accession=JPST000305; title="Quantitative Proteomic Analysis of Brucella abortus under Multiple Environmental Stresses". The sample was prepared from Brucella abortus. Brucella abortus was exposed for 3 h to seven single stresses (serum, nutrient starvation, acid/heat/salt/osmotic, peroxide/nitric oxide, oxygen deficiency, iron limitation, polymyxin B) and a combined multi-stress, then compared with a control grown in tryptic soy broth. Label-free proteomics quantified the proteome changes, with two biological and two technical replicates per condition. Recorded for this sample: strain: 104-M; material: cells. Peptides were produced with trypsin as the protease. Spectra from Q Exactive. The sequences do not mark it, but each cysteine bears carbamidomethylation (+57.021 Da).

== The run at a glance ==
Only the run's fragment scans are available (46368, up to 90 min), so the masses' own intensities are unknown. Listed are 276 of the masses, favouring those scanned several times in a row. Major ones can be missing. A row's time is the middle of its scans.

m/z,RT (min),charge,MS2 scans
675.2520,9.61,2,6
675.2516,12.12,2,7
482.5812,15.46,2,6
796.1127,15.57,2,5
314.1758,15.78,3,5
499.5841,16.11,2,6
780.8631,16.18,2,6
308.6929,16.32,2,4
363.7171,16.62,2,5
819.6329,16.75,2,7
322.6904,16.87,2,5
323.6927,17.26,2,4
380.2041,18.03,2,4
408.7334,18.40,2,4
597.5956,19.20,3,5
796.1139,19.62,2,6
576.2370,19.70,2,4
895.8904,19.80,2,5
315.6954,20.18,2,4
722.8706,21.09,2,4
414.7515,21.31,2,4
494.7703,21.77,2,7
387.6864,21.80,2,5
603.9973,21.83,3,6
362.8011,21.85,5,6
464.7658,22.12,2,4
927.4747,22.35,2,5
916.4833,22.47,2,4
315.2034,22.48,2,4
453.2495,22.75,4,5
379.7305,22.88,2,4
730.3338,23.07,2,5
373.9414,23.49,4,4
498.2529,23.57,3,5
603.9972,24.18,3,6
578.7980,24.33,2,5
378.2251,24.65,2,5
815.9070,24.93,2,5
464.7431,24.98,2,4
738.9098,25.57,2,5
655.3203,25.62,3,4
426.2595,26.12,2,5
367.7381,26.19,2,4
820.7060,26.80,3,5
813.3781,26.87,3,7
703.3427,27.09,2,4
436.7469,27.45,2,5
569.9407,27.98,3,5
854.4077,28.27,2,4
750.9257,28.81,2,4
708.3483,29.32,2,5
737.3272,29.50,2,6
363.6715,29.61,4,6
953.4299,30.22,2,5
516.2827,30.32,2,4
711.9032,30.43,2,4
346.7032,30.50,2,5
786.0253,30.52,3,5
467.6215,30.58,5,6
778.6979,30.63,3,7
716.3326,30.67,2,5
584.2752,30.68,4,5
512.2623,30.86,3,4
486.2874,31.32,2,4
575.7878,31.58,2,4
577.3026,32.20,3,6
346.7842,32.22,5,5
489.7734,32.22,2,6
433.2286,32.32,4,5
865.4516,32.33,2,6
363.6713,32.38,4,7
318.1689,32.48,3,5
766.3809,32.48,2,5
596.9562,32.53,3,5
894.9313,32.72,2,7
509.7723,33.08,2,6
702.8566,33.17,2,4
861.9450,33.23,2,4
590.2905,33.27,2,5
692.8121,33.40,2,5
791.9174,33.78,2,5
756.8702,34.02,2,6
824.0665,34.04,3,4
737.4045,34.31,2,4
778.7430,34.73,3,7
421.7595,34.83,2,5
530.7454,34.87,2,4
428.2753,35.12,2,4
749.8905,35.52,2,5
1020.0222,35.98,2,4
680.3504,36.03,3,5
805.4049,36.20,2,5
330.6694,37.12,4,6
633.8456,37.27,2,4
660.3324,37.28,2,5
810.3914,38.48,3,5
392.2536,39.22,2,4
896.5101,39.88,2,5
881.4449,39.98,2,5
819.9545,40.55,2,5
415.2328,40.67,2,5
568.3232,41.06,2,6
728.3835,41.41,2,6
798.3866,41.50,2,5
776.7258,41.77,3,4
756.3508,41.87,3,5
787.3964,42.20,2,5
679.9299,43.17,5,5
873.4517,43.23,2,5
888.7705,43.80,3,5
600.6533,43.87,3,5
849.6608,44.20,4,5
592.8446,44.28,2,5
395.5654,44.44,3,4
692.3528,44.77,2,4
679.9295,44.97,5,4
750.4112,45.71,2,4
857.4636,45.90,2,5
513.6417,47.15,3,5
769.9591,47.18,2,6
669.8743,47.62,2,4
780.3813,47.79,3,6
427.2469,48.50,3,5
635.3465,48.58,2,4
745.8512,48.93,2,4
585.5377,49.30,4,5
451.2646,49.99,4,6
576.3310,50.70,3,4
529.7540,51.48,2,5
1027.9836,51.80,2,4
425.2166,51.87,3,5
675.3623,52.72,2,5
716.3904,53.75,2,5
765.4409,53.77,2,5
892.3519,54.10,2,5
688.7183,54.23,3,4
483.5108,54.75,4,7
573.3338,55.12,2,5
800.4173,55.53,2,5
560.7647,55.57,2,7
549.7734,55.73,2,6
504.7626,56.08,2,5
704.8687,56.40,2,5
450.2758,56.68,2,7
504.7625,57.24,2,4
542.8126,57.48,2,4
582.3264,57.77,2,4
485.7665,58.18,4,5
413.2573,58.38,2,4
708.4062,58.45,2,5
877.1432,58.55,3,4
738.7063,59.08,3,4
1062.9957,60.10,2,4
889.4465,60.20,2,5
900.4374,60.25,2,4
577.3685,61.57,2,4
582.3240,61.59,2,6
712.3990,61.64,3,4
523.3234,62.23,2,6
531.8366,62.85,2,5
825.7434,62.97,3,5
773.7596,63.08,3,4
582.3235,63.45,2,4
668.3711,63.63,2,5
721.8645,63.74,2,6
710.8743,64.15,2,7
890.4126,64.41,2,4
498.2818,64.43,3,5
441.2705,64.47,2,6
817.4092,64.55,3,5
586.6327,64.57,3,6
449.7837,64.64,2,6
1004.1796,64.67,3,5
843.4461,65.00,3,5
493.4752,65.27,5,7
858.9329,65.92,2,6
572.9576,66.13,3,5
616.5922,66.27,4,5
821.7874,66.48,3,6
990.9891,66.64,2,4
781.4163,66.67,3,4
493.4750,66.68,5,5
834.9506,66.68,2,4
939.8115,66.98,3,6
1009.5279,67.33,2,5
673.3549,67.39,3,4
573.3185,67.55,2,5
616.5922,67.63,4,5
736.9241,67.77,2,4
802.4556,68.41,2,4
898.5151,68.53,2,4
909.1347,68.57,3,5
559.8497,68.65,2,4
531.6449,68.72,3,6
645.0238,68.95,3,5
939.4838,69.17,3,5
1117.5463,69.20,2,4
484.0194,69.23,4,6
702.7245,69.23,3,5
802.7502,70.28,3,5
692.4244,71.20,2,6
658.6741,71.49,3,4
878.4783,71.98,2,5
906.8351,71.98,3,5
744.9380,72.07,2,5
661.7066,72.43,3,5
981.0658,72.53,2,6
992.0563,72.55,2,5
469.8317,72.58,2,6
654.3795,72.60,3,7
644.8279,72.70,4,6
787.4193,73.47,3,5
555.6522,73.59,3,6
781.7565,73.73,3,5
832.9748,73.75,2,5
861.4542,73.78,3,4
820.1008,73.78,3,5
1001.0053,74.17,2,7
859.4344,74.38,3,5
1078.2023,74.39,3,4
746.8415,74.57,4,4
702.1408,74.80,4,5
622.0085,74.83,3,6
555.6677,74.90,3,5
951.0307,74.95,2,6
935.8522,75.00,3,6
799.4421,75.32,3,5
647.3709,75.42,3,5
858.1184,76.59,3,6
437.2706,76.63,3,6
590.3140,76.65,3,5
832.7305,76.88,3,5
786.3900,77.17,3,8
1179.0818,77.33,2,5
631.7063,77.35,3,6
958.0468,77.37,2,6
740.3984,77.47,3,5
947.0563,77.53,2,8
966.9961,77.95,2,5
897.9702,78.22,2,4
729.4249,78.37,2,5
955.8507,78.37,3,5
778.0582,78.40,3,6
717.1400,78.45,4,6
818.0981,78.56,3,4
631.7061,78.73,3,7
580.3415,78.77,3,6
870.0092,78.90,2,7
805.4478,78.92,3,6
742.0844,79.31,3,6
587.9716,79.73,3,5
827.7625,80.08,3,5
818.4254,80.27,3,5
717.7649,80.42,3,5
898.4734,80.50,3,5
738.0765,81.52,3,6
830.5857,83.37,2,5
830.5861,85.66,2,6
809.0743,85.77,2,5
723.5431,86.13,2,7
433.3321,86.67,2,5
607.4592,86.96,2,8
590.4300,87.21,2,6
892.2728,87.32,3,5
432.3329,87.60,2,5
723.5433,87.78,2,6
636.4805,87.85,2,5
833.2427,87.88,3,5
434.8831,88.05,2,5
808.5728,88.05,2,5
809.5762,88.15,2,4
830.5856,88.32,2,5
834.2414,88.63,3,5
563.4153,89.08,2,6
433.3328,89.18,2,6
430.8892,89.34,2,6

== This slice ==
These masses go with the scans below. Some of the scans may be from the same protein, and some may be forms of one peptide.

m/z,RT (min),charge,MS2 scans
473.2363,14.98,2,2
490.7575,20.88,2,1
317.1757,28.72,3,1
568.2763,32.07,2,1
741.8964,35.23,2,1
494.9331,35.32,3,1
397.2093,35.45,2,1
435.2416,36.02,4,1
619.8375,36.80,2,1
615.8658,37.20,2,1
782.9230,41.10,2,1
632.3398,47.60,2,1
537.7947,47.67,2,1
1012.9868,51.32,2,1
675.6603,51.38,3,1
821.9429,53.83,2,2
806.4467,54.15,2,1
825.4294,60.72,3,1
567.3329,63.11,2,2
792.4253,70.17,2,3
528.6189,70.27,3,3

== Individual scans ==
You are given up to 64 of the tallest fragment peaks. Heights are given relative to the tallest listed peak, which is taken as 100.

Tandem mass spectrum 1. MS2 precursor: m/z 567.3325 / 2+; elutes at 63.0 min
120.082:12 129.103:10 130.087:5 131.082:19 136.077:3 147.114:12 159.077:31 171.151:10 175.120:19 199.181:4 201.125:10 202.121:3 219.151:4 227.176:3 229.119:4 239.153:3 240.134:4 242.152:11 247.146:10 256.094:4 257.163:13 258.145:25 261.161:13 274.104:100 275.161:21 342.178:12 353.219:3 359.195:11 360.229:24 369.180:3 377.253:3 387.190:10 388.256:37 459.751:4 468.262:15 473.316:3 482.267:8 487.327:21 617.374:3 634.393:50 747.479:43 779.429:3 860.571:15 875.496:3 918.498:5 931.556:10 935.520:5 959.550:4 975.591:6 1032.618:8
Assigned peaks: 120.082 is immonium F, 129.103 is y1-18, 130.087 is y1-17, 131.082 is a2, 147.114 is y1, 159.077 is b2, 199.181 is internal LL-28, 201.125 is internal DL-28, 219.151 is internal FV-28, 227.176 is internal LL, 229.119 is internal DL, 242.152 is internal LQ, 247.146 is internal FV, 256.094 is b3-18, 257.163 is y2-18, 258.145 is y2-17, 261.161 is internal LF, 274.104 is b3, 359.195 is a4, 360.229 is internal LFV, 369.180 is b4-18, 387.190 is b4, 388.256 is y3, 473.316 is internal LLFV, 482.267 is b5-18, 487.327 is y4, 617.374 is y5-17, 634.393 is y5, 747.479 is y6, 860.571 is y7, 975.591 is y8, 1032.618 is y9
Rank 1: TGDLLFVLQK
Match probability: 99%
From: HlyD family secretion protein (BruAb2_0846, Q577E6)

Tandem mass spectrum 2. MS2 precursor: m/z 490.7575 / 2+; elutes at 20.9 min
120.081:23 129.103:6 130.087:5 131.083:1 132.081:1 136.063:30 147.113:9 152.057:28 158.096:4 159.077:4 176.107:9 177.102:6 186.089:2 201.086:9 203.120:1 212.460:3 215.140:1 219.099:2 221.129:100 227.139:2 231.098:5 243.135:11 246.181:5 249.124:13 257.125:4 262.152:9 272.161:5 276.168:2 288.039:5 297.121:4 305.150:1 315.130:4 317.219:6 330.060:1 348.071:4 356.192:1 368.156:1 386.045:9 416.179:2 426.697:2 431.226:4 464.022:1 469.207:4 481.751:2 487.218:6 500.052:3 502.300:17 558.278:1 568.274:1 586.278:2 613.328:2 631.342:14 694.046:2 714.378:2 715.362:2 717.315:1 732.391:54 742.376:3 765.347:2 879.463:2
Assigned peaks: 120.081 is immonium F, 129.103 is y1-18, 130.087 is y1-17, 147.113 is y1, 186.089 is internal GQ, 221.129 is a2, 231.098 is internal TE, 246.181 is y2, 249.124 is b2, 257.125 is internal GQA, 297.121 is internal EGQ-18, 315.130 is internal EGQ, 317.219 is y3, 356.192 is internal GQAV, 416.179 is internal TEGQ, 431.226 is y8-18^2, 481.751 is parent-18^2, 502.300 is y5, 613.328 is y6-18, 631.342 is y6, 714.378 is y7-18, 715.362 is y7-17, 732.391 is y7, 879.463 is y8
Rank 1: TFTEGQAVK
Match probability: 99%
From: HlyD family secretion protein (BruAb2_0846, Q577E6)

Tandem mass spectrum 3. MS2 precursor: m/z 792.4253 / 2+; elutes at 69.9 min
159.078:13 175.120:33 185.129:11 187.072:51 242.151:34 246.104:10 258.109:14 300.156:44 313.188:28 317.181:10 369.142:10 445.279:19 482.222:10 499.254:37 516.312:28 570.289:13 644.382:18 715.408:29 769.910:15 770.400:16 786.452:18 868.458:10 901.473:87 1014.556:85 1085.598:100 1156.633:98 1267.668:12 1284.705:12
Assigned peaks: 159.078 is a2, 185.129 is internal AL, 187.072 is b2, 242.151 is internal LQ, 258.109 is internal DAA, 300.156 is b3, 313.188 is internal ALQ, 445.279 is y4, 482.222 is b5-17, 499.254 is b5, 516.312 is y5, 570.289 is b6, 644.382 is y6, 715.408 is y7, 786.452 is y8, 901.473 is y9, 1014.556 is y10, 1085.598 is y11, 1156.633 is y12, 1267.668 is y13-17, 1284.705 is y13
Rank 1: DALQAALDAAQANLAK
Match probability: 99%
From: HlyD family secretion protein (BruAb2_0846, Q577E6)

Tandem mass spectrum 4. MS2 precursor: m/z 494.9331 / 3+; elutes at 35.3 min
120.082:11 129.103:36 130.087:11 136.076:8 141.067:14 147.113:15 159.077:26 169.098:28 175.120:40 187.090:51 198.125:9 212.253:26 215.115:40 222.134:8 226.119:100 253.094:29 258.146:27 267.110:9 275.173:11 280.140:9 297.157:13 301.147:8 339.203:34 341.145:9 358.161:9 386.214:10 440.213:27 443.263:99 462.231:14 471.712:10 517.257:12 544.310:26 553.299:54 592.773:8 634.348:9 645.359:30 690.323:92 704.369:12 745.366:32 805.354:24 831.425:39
Assigned peaks: 129.103 is y1-18, 130.087 is y1-17, 147.113 is y1, 222.134 is y4^2, 258.146 is y2-17, 275.173 is y2, 297.157 is internal PAQ, 339.203 is internal PQI, 341.145 is internal DPQ, 440.213 is b4, 443.263 is y4, 544.310 is y5, 553.299 is b5, 645.359 is y6, 831.425 is y8
Rank 1: VDPQIVDATTPAQK
Match probability: 99%
From: HlyD family secretion protein (BruAb2_0846, Q577E6)

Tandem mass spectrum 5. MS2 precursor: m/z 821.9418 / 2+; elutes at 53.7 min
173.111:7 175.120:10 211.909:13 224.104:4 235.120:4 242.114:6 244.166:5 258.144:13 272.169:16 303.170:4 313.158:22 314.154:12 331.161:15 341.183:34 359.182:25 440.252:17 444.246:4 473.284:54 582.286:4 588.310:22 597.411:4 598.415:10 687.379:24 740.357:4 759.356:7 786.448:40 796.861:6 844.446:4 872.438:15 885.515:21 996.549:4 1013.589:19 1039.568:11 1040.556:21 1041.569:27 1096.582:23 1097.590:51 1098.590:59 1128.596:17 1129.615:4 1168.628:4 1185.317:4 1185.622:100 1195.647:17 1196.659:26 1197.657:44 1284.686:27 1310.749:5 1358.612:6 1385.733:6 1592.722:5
Assigned peaks: 175.120 is y1, 258.144 is b3, 341.183 is b4-18, 440.252 is b5-18, 473.284 is y4, 588.310 is y5, 687.379 is y6, 740.357 is b8-18, 786.448 is y7, 885.515 is y8, 996.549 is y9-17, 1128.596 is y10, 1185.622 is y11, 1284.686 is y12, 1385.733 is y13
Rank 1: SGLTVGDQVVVDGLQR
Match probability: 99%
From: HlyD family secretion protein (BruAb2_0846, Q577E6)

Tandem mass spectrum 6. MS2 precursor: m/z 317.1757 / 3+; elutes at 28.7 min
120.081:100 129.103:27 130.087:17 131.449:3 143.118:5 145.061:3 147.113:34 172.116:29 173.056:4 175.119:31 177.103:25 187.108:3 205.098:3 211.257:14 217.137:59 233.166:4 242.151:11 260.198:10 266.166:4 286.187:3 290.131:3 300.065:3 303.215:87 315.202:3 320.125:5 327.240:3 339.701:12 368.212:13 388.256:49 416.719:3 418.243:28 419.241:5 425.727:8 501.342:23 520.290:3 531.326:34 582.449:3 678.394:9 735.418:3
Assigned peaks: 120.081 is immonium F, 145.061 is internal DG-28, 173.056 is internal DG, 175.119 is y1, 177.103 is internal GF-28, 187.108 is a2, 205.098 is internal GF, 266.166 is y4^2, 286.187 is y2-17, 303.215 is y2, 320.125 is internal DGF, 339.701 is y5^2, 368.212 is y6^2, 416.719 is y7-18^2, 418.243 is y3, 425.727 is y7^2, 531.326 is y4, 678.394 is y5, 735.418 is y6
Rank 1: VDGFLDKR
Match probability: 99%
From: HlyD family secretion protein (BruAb2_0846, Q577E6)

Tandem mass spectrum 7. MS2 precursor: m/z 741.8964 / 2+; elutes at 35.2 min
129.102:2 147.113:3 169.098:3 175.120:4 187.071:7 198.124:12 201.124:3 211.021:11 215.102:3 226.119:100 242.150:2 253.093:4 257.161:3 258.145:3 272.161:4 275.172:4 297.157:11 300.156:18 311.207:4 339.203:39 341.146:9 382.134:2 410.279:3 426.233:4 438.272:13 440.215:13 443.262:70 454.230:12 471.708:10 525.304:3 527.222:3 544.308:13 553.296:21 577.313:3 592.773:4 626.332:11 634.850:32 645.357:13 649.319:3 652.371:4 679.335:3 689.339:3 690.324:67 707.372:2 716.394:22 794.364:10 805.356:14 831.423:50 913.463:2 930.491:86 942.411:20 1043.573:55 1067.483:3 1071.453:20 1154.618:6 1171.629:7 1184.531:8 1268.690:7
Same neutral mass as scan 4, in a different charge state and at about the same time. Recurring here: scan 4's b4, b5, y1, y2, y4, y5, y6 and y8.
Assigned peaks: 129.102 is y1-18, 147.113 is y1, 169.098 is internal PA, 198.124 is internal PQ-28, 215.102 is b2, 226.119 is internal PQ, 242.150 is internal QI, 257.161 is y2-18, 258.145 is y2-17, 275.172 is y2, 297.157 is internal PAQ, 339.203 is internal PQI, 341.146 is internal DPQ, 426.233 is y4-17, 438.272 is internal PQIV, 440.215 is b4, 443.262 is y4, 454.230 is internal DPQI, 525.304 is a5, 544.308 is y5, 553.296 is b5, 577.313 is y11-18^2, 626.332 is y12-17^2, 634.850 is y12^2, 645.357 is y6, 652.371 is b6, 716.394 is y7, 831.423 is y8, 913.463 is y9-17, 930.491 is y9, 1043.573 is y10, 1154.618 is y11-17, 1171.629 is y11, 1268.690 is y12
Rank 1: VDPQIVDATTPAQK
Match probability: 99%
From: HlyD family secretion protein (BruAb2_0846, Q577E6)
Probable second peptide in the scan: GEILEHDPMASER (2+), giving 175.120 is y1, 187.071 is b2, 300.156 is b3, 690.324 is y6, 794.364 is b7, 805.356 is y7, 942.411 is y8, 1071.453 is y9, 1184.531 is y10

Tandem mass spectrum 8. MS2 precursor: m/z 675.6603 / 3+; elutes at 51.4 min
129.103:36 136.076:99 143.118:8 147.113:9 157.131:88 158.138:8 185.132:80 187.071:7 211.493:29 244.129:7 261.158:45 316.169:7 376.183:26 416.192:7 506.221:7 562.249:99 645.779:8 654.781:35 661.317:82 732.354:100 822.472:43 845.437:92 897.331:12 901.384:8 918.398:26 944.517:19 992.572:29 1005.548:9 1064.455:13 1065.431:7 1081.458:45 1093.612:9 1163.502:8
Assigned peaks: 129.103 is y1-18, 136.076 is immonium Y, 147.113 is y1, 157.131 is a2, 185.132 is b2, 187.071 is internal GE, 244.129 is y2-17, 261.158 is y2, 316.169 is b3, 376.183 is y3, 562.249 is y5, 661.317 is y6, 732.354 is y7, 845.437 is y8, 901.384 is b9-17, 918.398 is b9, 944.517 is y9, 1081.458 is b10, 1163.502 is b11-17
Rank 1: AIMTDQSGNYVLAVGEDNK
Match probability: 99%
From: HlyD family secretion protein (BruAb2_0846, Q577E6)

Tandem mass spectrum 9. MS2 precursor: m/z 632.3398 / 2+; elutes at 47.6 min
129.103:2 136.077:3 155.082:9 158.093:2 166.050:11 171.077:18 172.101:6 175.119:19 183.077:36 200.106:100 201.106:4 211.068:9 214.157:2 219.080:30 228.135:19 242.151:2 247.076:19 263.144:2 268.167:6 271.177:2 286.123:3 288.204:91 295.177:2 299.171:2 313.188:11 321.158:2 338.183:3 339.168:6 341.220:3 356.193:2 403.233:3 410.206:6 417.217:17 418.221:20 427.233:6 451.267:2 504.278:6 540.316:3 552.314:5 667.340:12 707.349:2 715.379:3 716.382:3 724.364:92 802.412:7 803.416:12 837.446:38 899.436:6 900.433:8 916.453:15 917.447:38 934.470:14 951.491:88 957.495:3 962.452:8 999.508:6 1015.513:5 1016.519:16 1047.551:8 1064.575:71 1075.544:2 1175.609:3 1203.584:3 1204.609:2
Assigned peaks: 136.077 is immonium Y, 158.093 is y1-17, 175.119 is y1, 183.077 is b2-17, 200.106 is b2, 214.157 is internal QI-28, 228.135 is internal IN, 242.151 is internal QI, 271.177 is y2-17, 288.204 is y2, 295.177 is b3-18, 313.188 is b3, 341.220 is internal INL, 356.193 is internal QIN, 403.233 is y3, 410.206 is b4-17, 427.233 is b4, 504.278 is y4, 540.316 is b5, 667.340 is y5, 724.364 is y6, 837.446 is y7, 934.470 is y8-17, 951.491 is y8, 1047.551 is y9-17, 1064.575 is y9, 1175.609 is y10-17
Rank 1: AQINLGYTDIR
Match probability: 99%
From: HlyD family secretion protein (BruAb2_0846, Q577E6)

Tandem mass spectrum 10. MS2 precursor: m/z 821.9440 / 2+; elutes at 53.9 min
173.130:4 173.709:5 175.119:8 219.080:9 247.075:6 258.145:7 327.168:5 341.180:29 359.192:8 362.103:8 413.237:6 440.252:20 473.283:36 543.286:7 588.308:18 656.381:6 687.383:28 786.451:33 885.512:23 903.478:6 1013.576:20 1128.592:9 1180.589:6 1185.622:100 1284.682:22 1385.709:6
Same precursor as scan 5 and at about the same time. The peaks in common include that scan's y4, y5, y6, y7, y8, y10, y11 and y12.
Assigned peaks: 175.119 is y1, 258.145 is b3, 341.180 is b4-18, 359.192 is b4, 413.237 is internal VVVD, 440.252 is b5-18, 473.283 is y4, 588.308 is y5, 687.383 is y6, 786.451 is y7, 885.512 is y8, 1013.576 is y9, 1128.592 is y10, 1185.622 is y11, 1284.682 is y12
Rank 1: SGLTVGDQVVVDGLQR
Match probability: 99%
From: HlyD family secretion protein (BruAb2_0846, Q577E6)

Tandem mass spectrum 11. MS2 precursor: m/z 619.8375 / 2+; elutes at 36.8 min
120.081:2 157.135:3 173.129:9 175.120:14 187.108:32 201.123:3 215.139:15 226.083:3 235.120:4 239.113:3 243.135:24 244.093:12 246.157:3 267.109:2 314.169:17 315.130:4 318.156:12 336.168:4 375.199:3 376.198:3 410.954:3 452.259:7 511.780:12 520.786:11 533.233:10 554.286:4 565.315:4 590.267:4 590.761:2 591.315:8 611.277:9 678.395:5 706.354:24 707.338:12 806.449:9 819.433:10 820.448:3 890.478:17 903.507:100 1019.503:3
Assigned peaks: 120.081 is immonium F, 173.129 is internal LS-28, 175.120 is y1, 201.123 is internal LS, 235.120 is internal HP, 239.113 is internal TH, 318.156 is b3-18, 336.168 is b3, 452.259 is y8^2, 511.780 is y9-18^2, 520.786 is y9^2, 565.315 is y5, 678.395 is y6, 806.449 is y7, 903.507 is y8
Rank 1: PTHPQLSFVGR
Match probability: 99%
From: HlyD family secretion protein (BruAb2_0846, Q577E6)

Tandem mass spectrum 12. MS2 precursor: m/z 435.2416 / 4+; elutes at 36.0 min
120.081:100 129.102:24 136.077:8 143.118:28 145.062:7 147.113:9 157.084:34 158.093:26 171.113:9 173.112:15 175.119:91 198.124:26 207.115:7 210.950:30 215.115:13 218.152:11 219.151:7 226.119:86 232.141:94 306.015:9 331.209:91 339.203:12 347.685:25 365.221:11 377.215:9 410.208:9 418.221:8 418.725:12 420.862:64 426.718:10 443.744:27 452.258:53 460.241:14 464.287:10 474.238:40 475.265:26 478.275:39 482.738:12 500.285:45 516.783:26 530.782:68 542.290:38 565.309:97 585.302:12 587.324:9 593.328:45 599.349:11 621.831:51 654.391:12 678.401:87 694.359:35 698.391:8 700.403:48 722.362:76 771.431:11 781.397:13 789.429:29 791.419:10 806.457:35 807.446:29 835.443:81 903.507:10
Compared with scan 11, this peptide measures about 499.28 Da heavier. Shared peaks include scan 11's y1, y5, y6, y7, y8 and y8^2. Moved by the same mass: that scan's b3 to 835.443 (b7 here).
Assigned peaks: 120.081 is immonium F, 158.093 is y1-17, 175.119 is y1, 198.124 is internal PQ-28, 215.115 is y2-17, 226.119 is internal PQ, 232.141 is y2, 331.209 is y3, 339.203 is internal PQL, 418.221 is b7^2, 443.744 is y8-17^2, 452.258 is y8^2, 478.275 is y4, 500.285 is b4, 530.782 is b9^2, 542.290 is y14^3, 565.309 is y5, 587.324 is b10^2, 621.831 is b11-18^2, 678.401 is y6, 698.391 is b6, 789.429 is y7-17, 806.457 is y7, 807.446 is a7, 835.443 is b7, 903.507 is y8
Rank 1: ITERPTHPQLSFVGR
Match probability: 99%
From: HlyD family secretion protein (BruAb2_0846, Q577E6)
Probable second peptide in the scan: SGMEVFAK (2+), giving 145.062 is b2, 147.113 is y1, 218.152 is y2, 365.221 is y3, 464.287 is y4, 593.328 is y5, 781.397 is y7

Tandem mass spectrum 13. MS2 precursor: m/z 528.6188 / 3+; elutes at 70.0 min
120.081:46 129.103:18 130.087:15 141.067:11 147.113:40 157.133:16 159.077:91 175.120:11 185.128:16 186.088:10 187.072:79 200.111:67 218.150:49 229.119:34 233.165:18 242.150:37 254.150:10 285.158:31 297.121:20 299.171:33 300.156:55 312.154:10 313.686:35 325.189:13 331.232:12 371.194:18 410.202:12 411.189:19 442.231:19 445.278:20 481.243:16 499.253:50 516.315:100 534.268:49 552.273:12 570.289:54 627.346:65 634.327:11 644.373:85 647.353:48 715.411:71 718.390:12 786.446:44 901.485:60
The same neutral mass as scan 3, in a different charge state and at about the same time. Recurring here: scan 3's b3, b5, b6, y4, y5, y6, y7 and y8.
Assigned peaks: 129.103 is y1-18, 130.087 is y1-17, 147.113 is y1, 157.133 is internal AL-28, 159.077 is a2, 185.128 is internal AL, 186.088 is internal AN, 187.072 is b2, 218.150 is y2, 229.119 is internal LD, 242.150 is internal LQ, 299.171 is internal ANL, 300.156 is b3, 331.232 is y3, 371.194 is internal AALD, 410.202 is b4-18, 411.189 is b4-17, 442.231 is y9-18^2, 445.278 is y4, 481.243 is b5-18, 499.253 is b5, 516.315 is y5, 552.273 is b6-18, 570.289 is b6, 627.346 is y6-17, 644.373 is y6, 715.411 is y7, 786.446 is y8
Rank 1: DALQAALDAAQANLAK
Match probability: 99%
From: HlyD family secretion protein (BruAb2_0846, Q577E6)

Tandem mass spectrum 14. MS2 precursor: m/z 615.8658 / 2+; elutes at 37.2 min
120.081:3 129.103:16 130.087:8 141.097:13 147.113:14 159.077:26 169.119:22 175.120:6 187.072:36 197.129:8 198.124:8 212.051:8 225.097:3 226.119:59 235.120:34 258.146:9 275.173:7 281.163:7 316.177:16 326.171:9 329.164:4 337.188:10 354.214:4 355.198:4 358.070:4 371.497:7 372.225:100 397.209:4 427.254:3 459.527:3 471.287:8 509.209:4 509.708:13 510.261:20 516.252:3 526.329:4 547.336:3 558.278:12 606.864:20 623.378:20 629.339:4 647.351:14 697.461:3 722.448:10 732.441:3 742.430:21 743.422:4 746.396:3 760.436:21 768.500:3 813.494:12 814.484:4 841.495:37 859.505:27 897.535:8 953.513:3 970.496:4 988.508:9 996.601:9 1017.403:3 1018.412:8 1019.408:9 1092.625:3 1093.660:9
Assigned peaks: 129.103 is y1-18, 130.087 is y1-17, 147.113 is y1, 197.129 is internal PV, 198.124 is internal PQ-28, 226.119 is internal PQ, 235.120 is b2, 258.146 is y2-17, 275.173 is y2, 316.177 is b3-18, 326.171 is internal PVE, 354.214 is y3-18, 355.198 is y3-17, 372.225 is y3, 397.209 is internal PVEA, 427.254 is internal EALL, 516.252 is b5-18, 547.336 is y10^2, 606.864 is parent-18^2, 623.378 is internal PVEALL, 629.339 is b6-18, 647.351 is b6, 697.461 is y6, 732.441 is a7, 742.430 is b7-18, 760.436 is b7, 768.500 is y7, 841.495 is b8-18, 859.505 is b8, 897.535 is y8, 996.601 is y9, 1093.660 is y10
Rank 1: HPVEALLVPQK
Match probability: 99%
From: HlyD family secretion protein (BruAb2_0846, Q577E6)

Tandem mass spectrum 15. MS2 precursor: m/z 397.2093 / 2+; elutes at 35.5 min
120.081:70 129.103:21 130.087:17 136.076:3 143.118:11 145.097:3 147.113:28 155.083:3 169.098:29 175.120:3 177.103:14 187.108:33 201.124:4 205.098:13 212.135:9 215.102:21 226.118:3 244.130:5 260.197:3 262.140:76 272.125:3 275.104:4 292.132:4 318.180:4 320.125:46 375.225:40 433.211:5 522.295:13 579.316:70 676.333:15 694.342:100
Relative to scan 6, the neutral mass is about 156.10 Da lighter. Shifted by that mass: that scan's y2 to 147.113 (y1 here), y3 to 262.140 (y2 here), y4 to 375.225 (y3 here), y5 to 522.295 (y4 here), y6 to 579.316 (y5 here).
Assigned peaks: 120.081 is immonium F, 129.103 is y1-18, 130.087 is y1-17, 147.113 is y1, 177.103 is internal GF-28, 187.108 is a2, 205.098 is internal GF, 215.102 is b2, 244.130 is a3, 262.140 is y2, 272.125 is b3, 318.180 is internal GFL, 320.125 is internal DGF, 375.225 is y3, 433.211 is internal DGFL, 522.295 is y4, 579.316 is y5, 676.333 is y6-18, 694.342 is y6
Rank 1: VDGFLDK
Match probability: 99%
From: HlyD family secretion protein (BruAb2_0846, Q577E6)

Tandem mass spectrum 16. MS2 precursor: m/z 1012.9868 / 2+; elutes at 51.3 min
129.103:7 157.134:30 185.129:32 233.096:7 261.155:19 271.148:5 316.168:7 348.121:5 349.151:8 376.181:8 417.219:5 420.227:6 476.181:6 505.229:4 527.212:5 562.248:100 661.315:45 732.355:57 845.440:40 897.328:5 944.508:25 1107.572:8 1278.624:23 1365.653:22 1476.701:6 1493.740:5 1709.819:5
Same neutral mass as scan 8, at another charge and at about the same time. Shared peaks include scan 8's b3, y2, y3, y5, y6, y7, y8 and y9.
Assigned peaks: 129.103 is y1-18, 157.134 is a2, 185.129 is b2, 233.096 is internal MT, 261.155 is y2, 316.168 is b3, 348.121 is internal MTD, 376.181 is y3, 417.219 is b4, 476.181 is internal MTDQ, 505.229 is y4, 562.248 is y5, 661.315 is y6, 732.355 is y7, 845.440 is y8, 944.508 is y9, 1107.572 is y10, 1278.624 is y12, 1365.653 is y13, 1476.701 is y14-17, 1493.740 is y14, 1709.819 is y16
Rank 1: AIMTDQSGNYVLAVGEDNK
Match probability: 99%
From: HlyD family secretion protein (BruAb2_0846, Q577E6)

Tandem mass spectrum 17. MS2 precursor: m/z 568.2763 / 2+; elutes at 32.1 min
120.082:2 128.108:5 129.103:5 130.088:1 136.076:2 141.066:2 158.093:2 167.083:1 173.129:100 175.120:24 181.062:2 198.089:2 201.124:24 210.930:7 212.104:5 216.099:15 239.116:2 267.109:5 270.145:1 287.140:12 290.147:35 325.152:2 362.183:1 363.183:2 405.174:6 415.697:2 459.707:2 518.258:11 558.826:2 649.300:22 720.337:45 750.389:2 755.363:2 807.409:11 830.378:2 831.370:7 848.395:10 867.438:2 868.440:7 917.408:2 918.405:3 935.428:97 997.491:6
Assigned peaks: 158.093 is y1-17, 173.129 is a2, 175.120 is y1, 198.089 is internal SQ-18, 201.124 is b2, 216.099 is internal SQ, 270.145 is b3-18, 290.147 is y2, 325.152 is y5^2, 405.174 is y3, 415.697 is y7-18^2, 459.707 is y8-17^2, 518.258 is y4, 649.300 is y5, 720.337 is y6, 830.378 is y7-18, 831.370 is y7-17, 848.395 is y7, 918.405 is y8-17, 935.428 is y8
Rank 1: TVSQAMLDDR
Match probability: 99%
From: HlyD family secretion protein (BruAb2_0846, Q577E6)

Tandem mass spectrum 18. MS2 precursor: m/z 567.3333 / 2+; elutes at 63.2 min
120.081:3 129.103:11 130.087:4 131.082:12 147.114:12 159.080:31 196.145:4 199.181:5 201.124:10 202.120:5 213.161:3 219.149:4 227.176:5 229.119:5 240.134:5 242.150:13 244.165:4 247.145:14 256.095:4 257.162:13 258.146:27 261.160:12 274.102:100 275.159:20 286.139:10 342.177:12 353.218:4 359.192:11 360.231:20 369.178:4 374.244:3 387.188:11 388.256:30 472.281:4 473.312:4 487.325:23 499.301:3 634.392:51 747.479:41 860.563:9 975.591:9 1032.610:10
Same precursor as scan 1 and at about the same time. Recurring here: that scan's y1, y3, y4, y5, y6, y7, y8 and y9.
Assigned peaks: 120.081 is immonium F, 129.103 is y1-18, 130.087 is y1-17, 131.082 is a2, 147.114 is y1, 199.181 is internal LL-28, 201.124 is internal DL-28, 213.161 is internal VL, 219.149 is internal FV-28, 227.176 is internal LL, 229.119 is internal DL, 242.150 is internal LQ, 247.145 is internal FV, 256.095 is b3-18, 257.162 is y2-18, 258.146 is y2-17, 261.160 is internal LF, 274.102 is b3, 286.139 is internal GDL, 359.192 is a4, 360.231 is internal LFV, 369.178 is b4-18, 374.244 is y6^2, 387.188 is b4, 388.256 is y3, 473.312 is internal LLFV, 487.325 is y4, 634.392 is y5, 747.479 is y6, 860.563 is y7, 975.591 is y8, 1032.610 is y9
Rank 1: TGDLLFVLQK
Match probability: 99%
From: HlyD family secretion protein (BruAb2_0846, Q577E6)

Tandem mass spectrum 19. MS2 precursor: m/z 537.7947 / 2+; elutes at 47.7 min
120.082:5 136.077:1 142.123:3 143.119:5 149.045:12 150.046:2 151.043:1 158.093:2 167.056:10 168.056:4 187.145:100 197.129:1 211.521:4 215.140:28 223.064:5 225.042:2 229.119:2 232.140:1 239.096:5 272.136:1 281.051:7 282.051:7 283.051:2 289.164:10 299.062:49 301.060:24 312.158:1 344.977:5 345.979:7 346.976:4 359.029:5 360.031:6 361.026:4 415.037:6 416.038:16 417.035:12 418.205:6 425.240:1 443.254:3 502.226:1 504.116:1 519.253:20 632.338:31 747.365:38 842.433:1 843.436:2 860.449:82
Assigned peaks: 158.093 is y1-17, 187.145 is a2, 197.129 is b2-18, 215.140 is b2, 229.119 is internal LD, 232.140 is y2, 272.136 is y3-17, 289.164 is y3, 418.205 is y4, 425.240 is b4-18, 443.254 is b4, 502.226 is y5-17, 519.253 is y5, 632.338 is y6, 747.365 is y7, 842.433 is y8-18, 860.449 is y8
Rank 1: TILDLTEGGR
Match probability: 99%
From: HlyD family secretion protein (BruAb2_0846, Q577E6)

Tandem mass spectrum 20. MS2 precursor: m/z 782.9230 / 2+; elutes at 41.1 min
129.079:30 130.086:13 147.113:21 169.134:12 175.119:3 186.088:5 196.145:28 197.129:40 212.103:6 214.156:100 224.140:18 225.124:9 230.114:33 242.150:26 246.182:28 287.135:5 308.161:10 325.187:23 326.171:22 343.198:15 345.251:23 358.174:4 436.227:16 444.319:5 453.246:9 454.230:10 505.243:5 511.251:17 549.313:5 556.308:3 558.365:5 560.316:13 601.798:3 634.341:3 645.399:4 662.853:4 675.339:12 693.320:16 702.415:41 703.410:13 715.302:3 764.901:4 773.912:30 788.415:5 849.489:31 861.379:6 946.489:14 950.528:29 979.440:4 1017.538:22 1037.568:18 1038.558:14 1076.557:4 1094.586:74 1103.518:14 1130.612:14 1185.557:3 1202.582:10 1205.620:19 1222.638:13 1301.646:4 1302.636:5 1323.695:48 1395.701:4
Assigned peaks: 130.086 is y1-17, 147.113 is y1, 186.088 is internal QG, 212.103 is internal TQ-18, 214.156 is a2, 224.140 is b2-18, 225.124 is b2-17, 230.114 is internal TQ, 242.150 is b2, 246.182 is y2, 287.135 is internal TQG, 325.187 is b3-18, 326.171 is b3-17, 343.198 is b3, 345.251 is y3, 358.174 is internal GSNV, 444.319 is y4, 453.246 is b4-18, 454.230 is b4-17, 511.251 is b5-17, 558.365 is y5, 645.399 is y6, 702.415 is y7, 773.912 is parent-18^2, 849.489 is y8, 950.528 is y9, 1037.568 is y10, 1094.586 is y11, 1103.518 is b11-18, 1202.582 is b12-18, 1205.620 is y12-17, 1222.638 is y12, 1301.646 is b13-18, 1302.636 is b13-17, 1323.695 is y13
Rank 1: QITQGSTFGSNVVVK
Match probability: 99%
From: HlyD family secretion protein (BruAb2_0846, Q577E6)

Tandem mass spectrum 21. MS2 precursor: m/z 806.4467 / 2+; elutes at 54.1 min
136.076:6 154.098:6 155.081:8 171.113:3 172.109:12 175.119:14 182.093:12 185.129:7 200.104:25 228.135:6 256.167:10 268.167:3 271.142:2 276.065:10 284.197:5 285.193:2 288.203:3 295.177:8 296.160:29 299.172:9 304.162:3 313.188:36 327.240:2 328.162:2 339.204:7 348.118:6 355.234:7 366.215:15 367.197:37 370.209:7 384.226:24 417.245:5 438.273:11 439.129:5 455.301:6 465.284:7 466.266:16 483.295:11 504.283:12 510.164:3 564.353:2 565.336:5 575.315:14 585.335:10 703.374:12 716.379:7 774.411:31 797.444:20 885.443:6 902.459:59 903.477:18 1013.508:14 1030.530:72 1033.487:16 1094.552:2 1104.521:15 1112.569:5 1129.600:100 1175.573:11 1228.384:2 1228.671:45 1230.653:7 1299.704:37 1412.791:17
Assigned peaks: 171.113 is internal AV, 172.109 is a2, 175.119 is y1, 182.093 is b2-18, 185.129 is internal AL, 200.104 is b2, 228.135 is internal VQ, 256.167 is internal ALA, 271.142 is internal AQA, 284.197 is internal LAV, 285.193 is a3, 295.177 is b3-18, 296.160 is b3-17, 304.162 is y2, 313.188 is b3, 328.162 is internal QQA, 355.234 is internal ALAV, 366.215 is b4-18, 367.197 is b4-17, 384.226 is b4, 417.245 is y3, 455.301 is a5, 465.284 is b5-18, 466.266 is b5-17, 483.295 is b5, 504.283 is y4, 564.353 is b6-18, 565.336 is b6-17, 575.315 is y5, 703.374 is y6, 774.411 is y7, 797.444 is parent-18^2, 885.443 is y8-17, 1013.508 is y9-17, 1030.530 is y9, 1112.569 is y10-17, 1129.600 is y10, 1228.671 is y11, 1299.704 is y12, 1412.791 is y13
Rank 1: QALAVVQQAQASLER
Match probability: 99%
From: HlyD family secretion protein (BruAb2_0846, Q577E6)
Probable second peptide in the scan: DCYAAMGEMPAELR (2+), giving 276.065 is b2, 288.203 is y2, 439.129 is b3, 510.164 is b4, 585.335 is y5, 716.379 is y6, 1033.487 is y9, 1104.521 is y10

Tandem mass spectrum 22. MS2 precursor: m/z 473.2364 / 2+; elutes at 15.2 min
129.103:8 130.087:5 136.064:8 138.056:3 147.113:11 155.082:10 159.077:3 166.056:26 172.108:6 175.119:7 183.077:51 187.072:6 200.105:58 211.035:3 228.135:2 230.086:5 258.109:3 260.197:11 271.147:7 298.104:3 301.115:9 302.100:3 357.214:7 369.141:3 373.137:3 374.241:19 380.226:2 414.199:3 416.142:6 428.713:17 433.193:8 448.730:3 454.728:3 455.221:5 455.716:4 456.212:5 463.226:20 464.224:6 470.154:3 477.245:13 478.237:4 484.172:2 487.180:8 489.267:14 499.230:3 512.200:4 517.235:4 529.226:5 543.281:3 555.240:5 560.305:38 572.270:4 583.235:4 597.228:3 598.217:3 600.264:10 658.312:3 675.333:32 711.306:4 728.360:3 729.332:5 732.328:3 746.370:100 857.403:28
Assigned peaks: 129.103 is y1-18, 130.087 is y1-17, 147.113 is y1, 159.077 is internal AD-28, 172.108 is a2, 183.077 is b2-17, 187.072 is internal AD, 200.105 is b2, 228.135 is internal NL, 258.109 is internal ADA, 260.197 is y2, 301.115 is internal ADN, 302.100 is internal DAD, 357.214 is y3-17, 369.141 is b4-17, 373.137 is internal ADAD, 374.241 is y3, 414.199 is internal ADNL, 416.142 is internal DADN, 428.713 is y8-18^2, 489.267 is y4, 543.281 is y5-17, 560.305 is y5, 658.312 is y6-17, 675.333 is y6, 728.360 is y7-18, 746.370 is y7, 857.403 is y8-17
Rank 1: AQADADNLK
Match probability: 99%
From: HlyD family secretion protein (BruAb2_0846, Q577E6)

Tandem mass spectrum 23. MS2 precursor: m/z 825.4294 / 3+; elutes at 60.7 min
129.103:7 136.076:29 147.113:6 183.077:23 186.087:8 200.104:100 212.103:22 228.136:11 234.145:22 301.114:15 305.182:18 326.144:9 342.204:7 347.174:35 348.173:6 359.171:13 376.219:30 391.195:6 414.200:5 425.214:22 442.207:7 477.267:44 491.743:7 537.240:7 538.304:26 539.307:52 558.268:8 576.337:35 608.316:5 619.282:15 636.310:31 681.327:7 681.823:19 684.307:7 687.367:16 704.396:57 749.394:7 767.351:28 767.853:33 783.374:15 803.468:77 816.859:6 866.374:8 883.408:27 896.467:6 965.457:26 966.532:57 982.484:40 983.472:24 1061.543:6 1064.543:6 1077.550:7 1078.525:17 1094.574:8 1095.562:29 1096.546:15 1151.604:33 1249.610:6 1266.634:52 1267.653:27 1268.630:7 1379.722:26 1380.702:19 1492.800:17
Assigned peaks: 129.103 is y1-18, 136.076 is immonium Y, 147.113 is y1, 183.077 is b2-17, 186.087 is internal GQ, 200.104 is b2, 212.103 is internal PN, 228.136 is internal VQ, 234.145 is y2, 301.114 is internal DGQ, 305.182 is y3, 342.204 is internal LID, 347.174 is b3, 359.171 is internal FPN, 376.219 is y4, 414.200 is internal IDGQ, 425.214 is internal PNNV, 477.267 is y5, 537.240 is internal PNPNN, 558.268 is b5, 576.337 is y6, 636.310 is internal PNPNNV, 687.367 is y7-17, 704.396 is y7, 803.468 is y8, 866.374 is b8-17, 883.408 is b8, 965.457 is b9-17, 966.532 is y9, 982.484 is b9, 1064.543 is y20^2, 1077.550 is b10-18, 1078.525 is b10-17, 1094.574 is y10, 1095.562 is b10, 1151.604 is y11, 1249.610 is y12-17, 1266.634 is y12, 1379.722 is y13, 1380.702 is b13, 1492.800 is y14
Rank 1: AQFPNPNNVLIDGQYVQVTAASK
Match probability: 99%
From: HlyD family secretion protein (BruAb2_0846, Q577E6)

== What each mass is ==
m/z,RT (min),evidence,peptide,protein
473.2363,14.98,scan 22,AQADADNLK,HlyD family secretion protein (Q577E6)
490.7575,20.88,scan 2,TFTEGQAVK,HlyD family secretion protein (Q577E6)
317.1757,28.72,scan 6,VDGFLDKR,HlyD family secretion protein (Q577E6)
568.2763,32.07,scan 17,TVSQAMLDDR,HlyD family secretion protein (Q577E6)
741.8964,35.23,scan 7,VDPQIVDATTPAQK,HlyD family secretion protein (Q577E6)
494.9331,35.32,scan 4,VDPQIVDATTPAQK,HlyD family secretion protein (Q577E6)
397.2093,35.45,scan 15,VDGFLDK,HlyD family secretion protein (Q577E6)
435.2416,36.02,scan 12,ITERPTHPQLSFVGR,HlyD family secretion protein (Q577E6)
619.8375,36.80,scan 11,PTHPQLSFVGR,HlyD family secretion protein (Q577E6)
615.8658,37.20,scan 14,HPVEALLVPQK,HlyD family secretion protein (Q577E6)
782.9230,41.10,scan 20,QITQGSTFGSNVVVK,HlyD family secretion protein (Q577E6)
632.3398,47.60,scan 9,AQINLGYTDIR,HlyD family secretion protein (Q577E6)
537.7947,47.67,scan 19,TILDLTEGGR,HlyD family secretion protein (Q577E6)
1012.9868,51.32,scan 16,AIMTDQSGNYVLAVGEDNK,HlyD family secretion protein (Q577E6)
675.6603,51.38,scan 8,AIMTDQSGNYVLAVGEDNK,HlyD family secretion protein (Q577E6)
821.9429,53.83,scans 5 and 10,SGLTVGDQVVVDGLQR,HlyD family secretion protein (Q577E6)
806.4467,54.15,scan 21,QALAVVQQAQASLER,HlyD family secretion protein (Q577E6)
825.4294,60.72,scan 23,AQFPNPNNVLIDGQYVQVTAASK,HlyD family secretion protein (Q577E6)
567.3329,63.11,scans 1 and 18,TGDLLFVLQK,HlyD family secretion protein (Q577E6)
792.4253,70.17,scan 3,DALQAALDAAQANLAK,HlyD family secretion protein (Q577E6)
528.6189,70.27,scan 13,DALQAALDAAQANLAK,HlyD family secretion protein (Q577E6)

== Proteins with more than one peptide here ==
- Scans 1, 2, 3, 4, 5, 6, 7, 8, 9, 10, 11, 12, 13, 14, 15, 16, 17, 18, 19, 20, 21, 22 and 23: 18 peptides of HlyD family secretion protein (BruAb2_0846, Q577E6). These scans cover residues 69-83, 96-147, 161-170, 176-201, 245-254, 298-350, 355-385 and 392-405 of its 411 residues.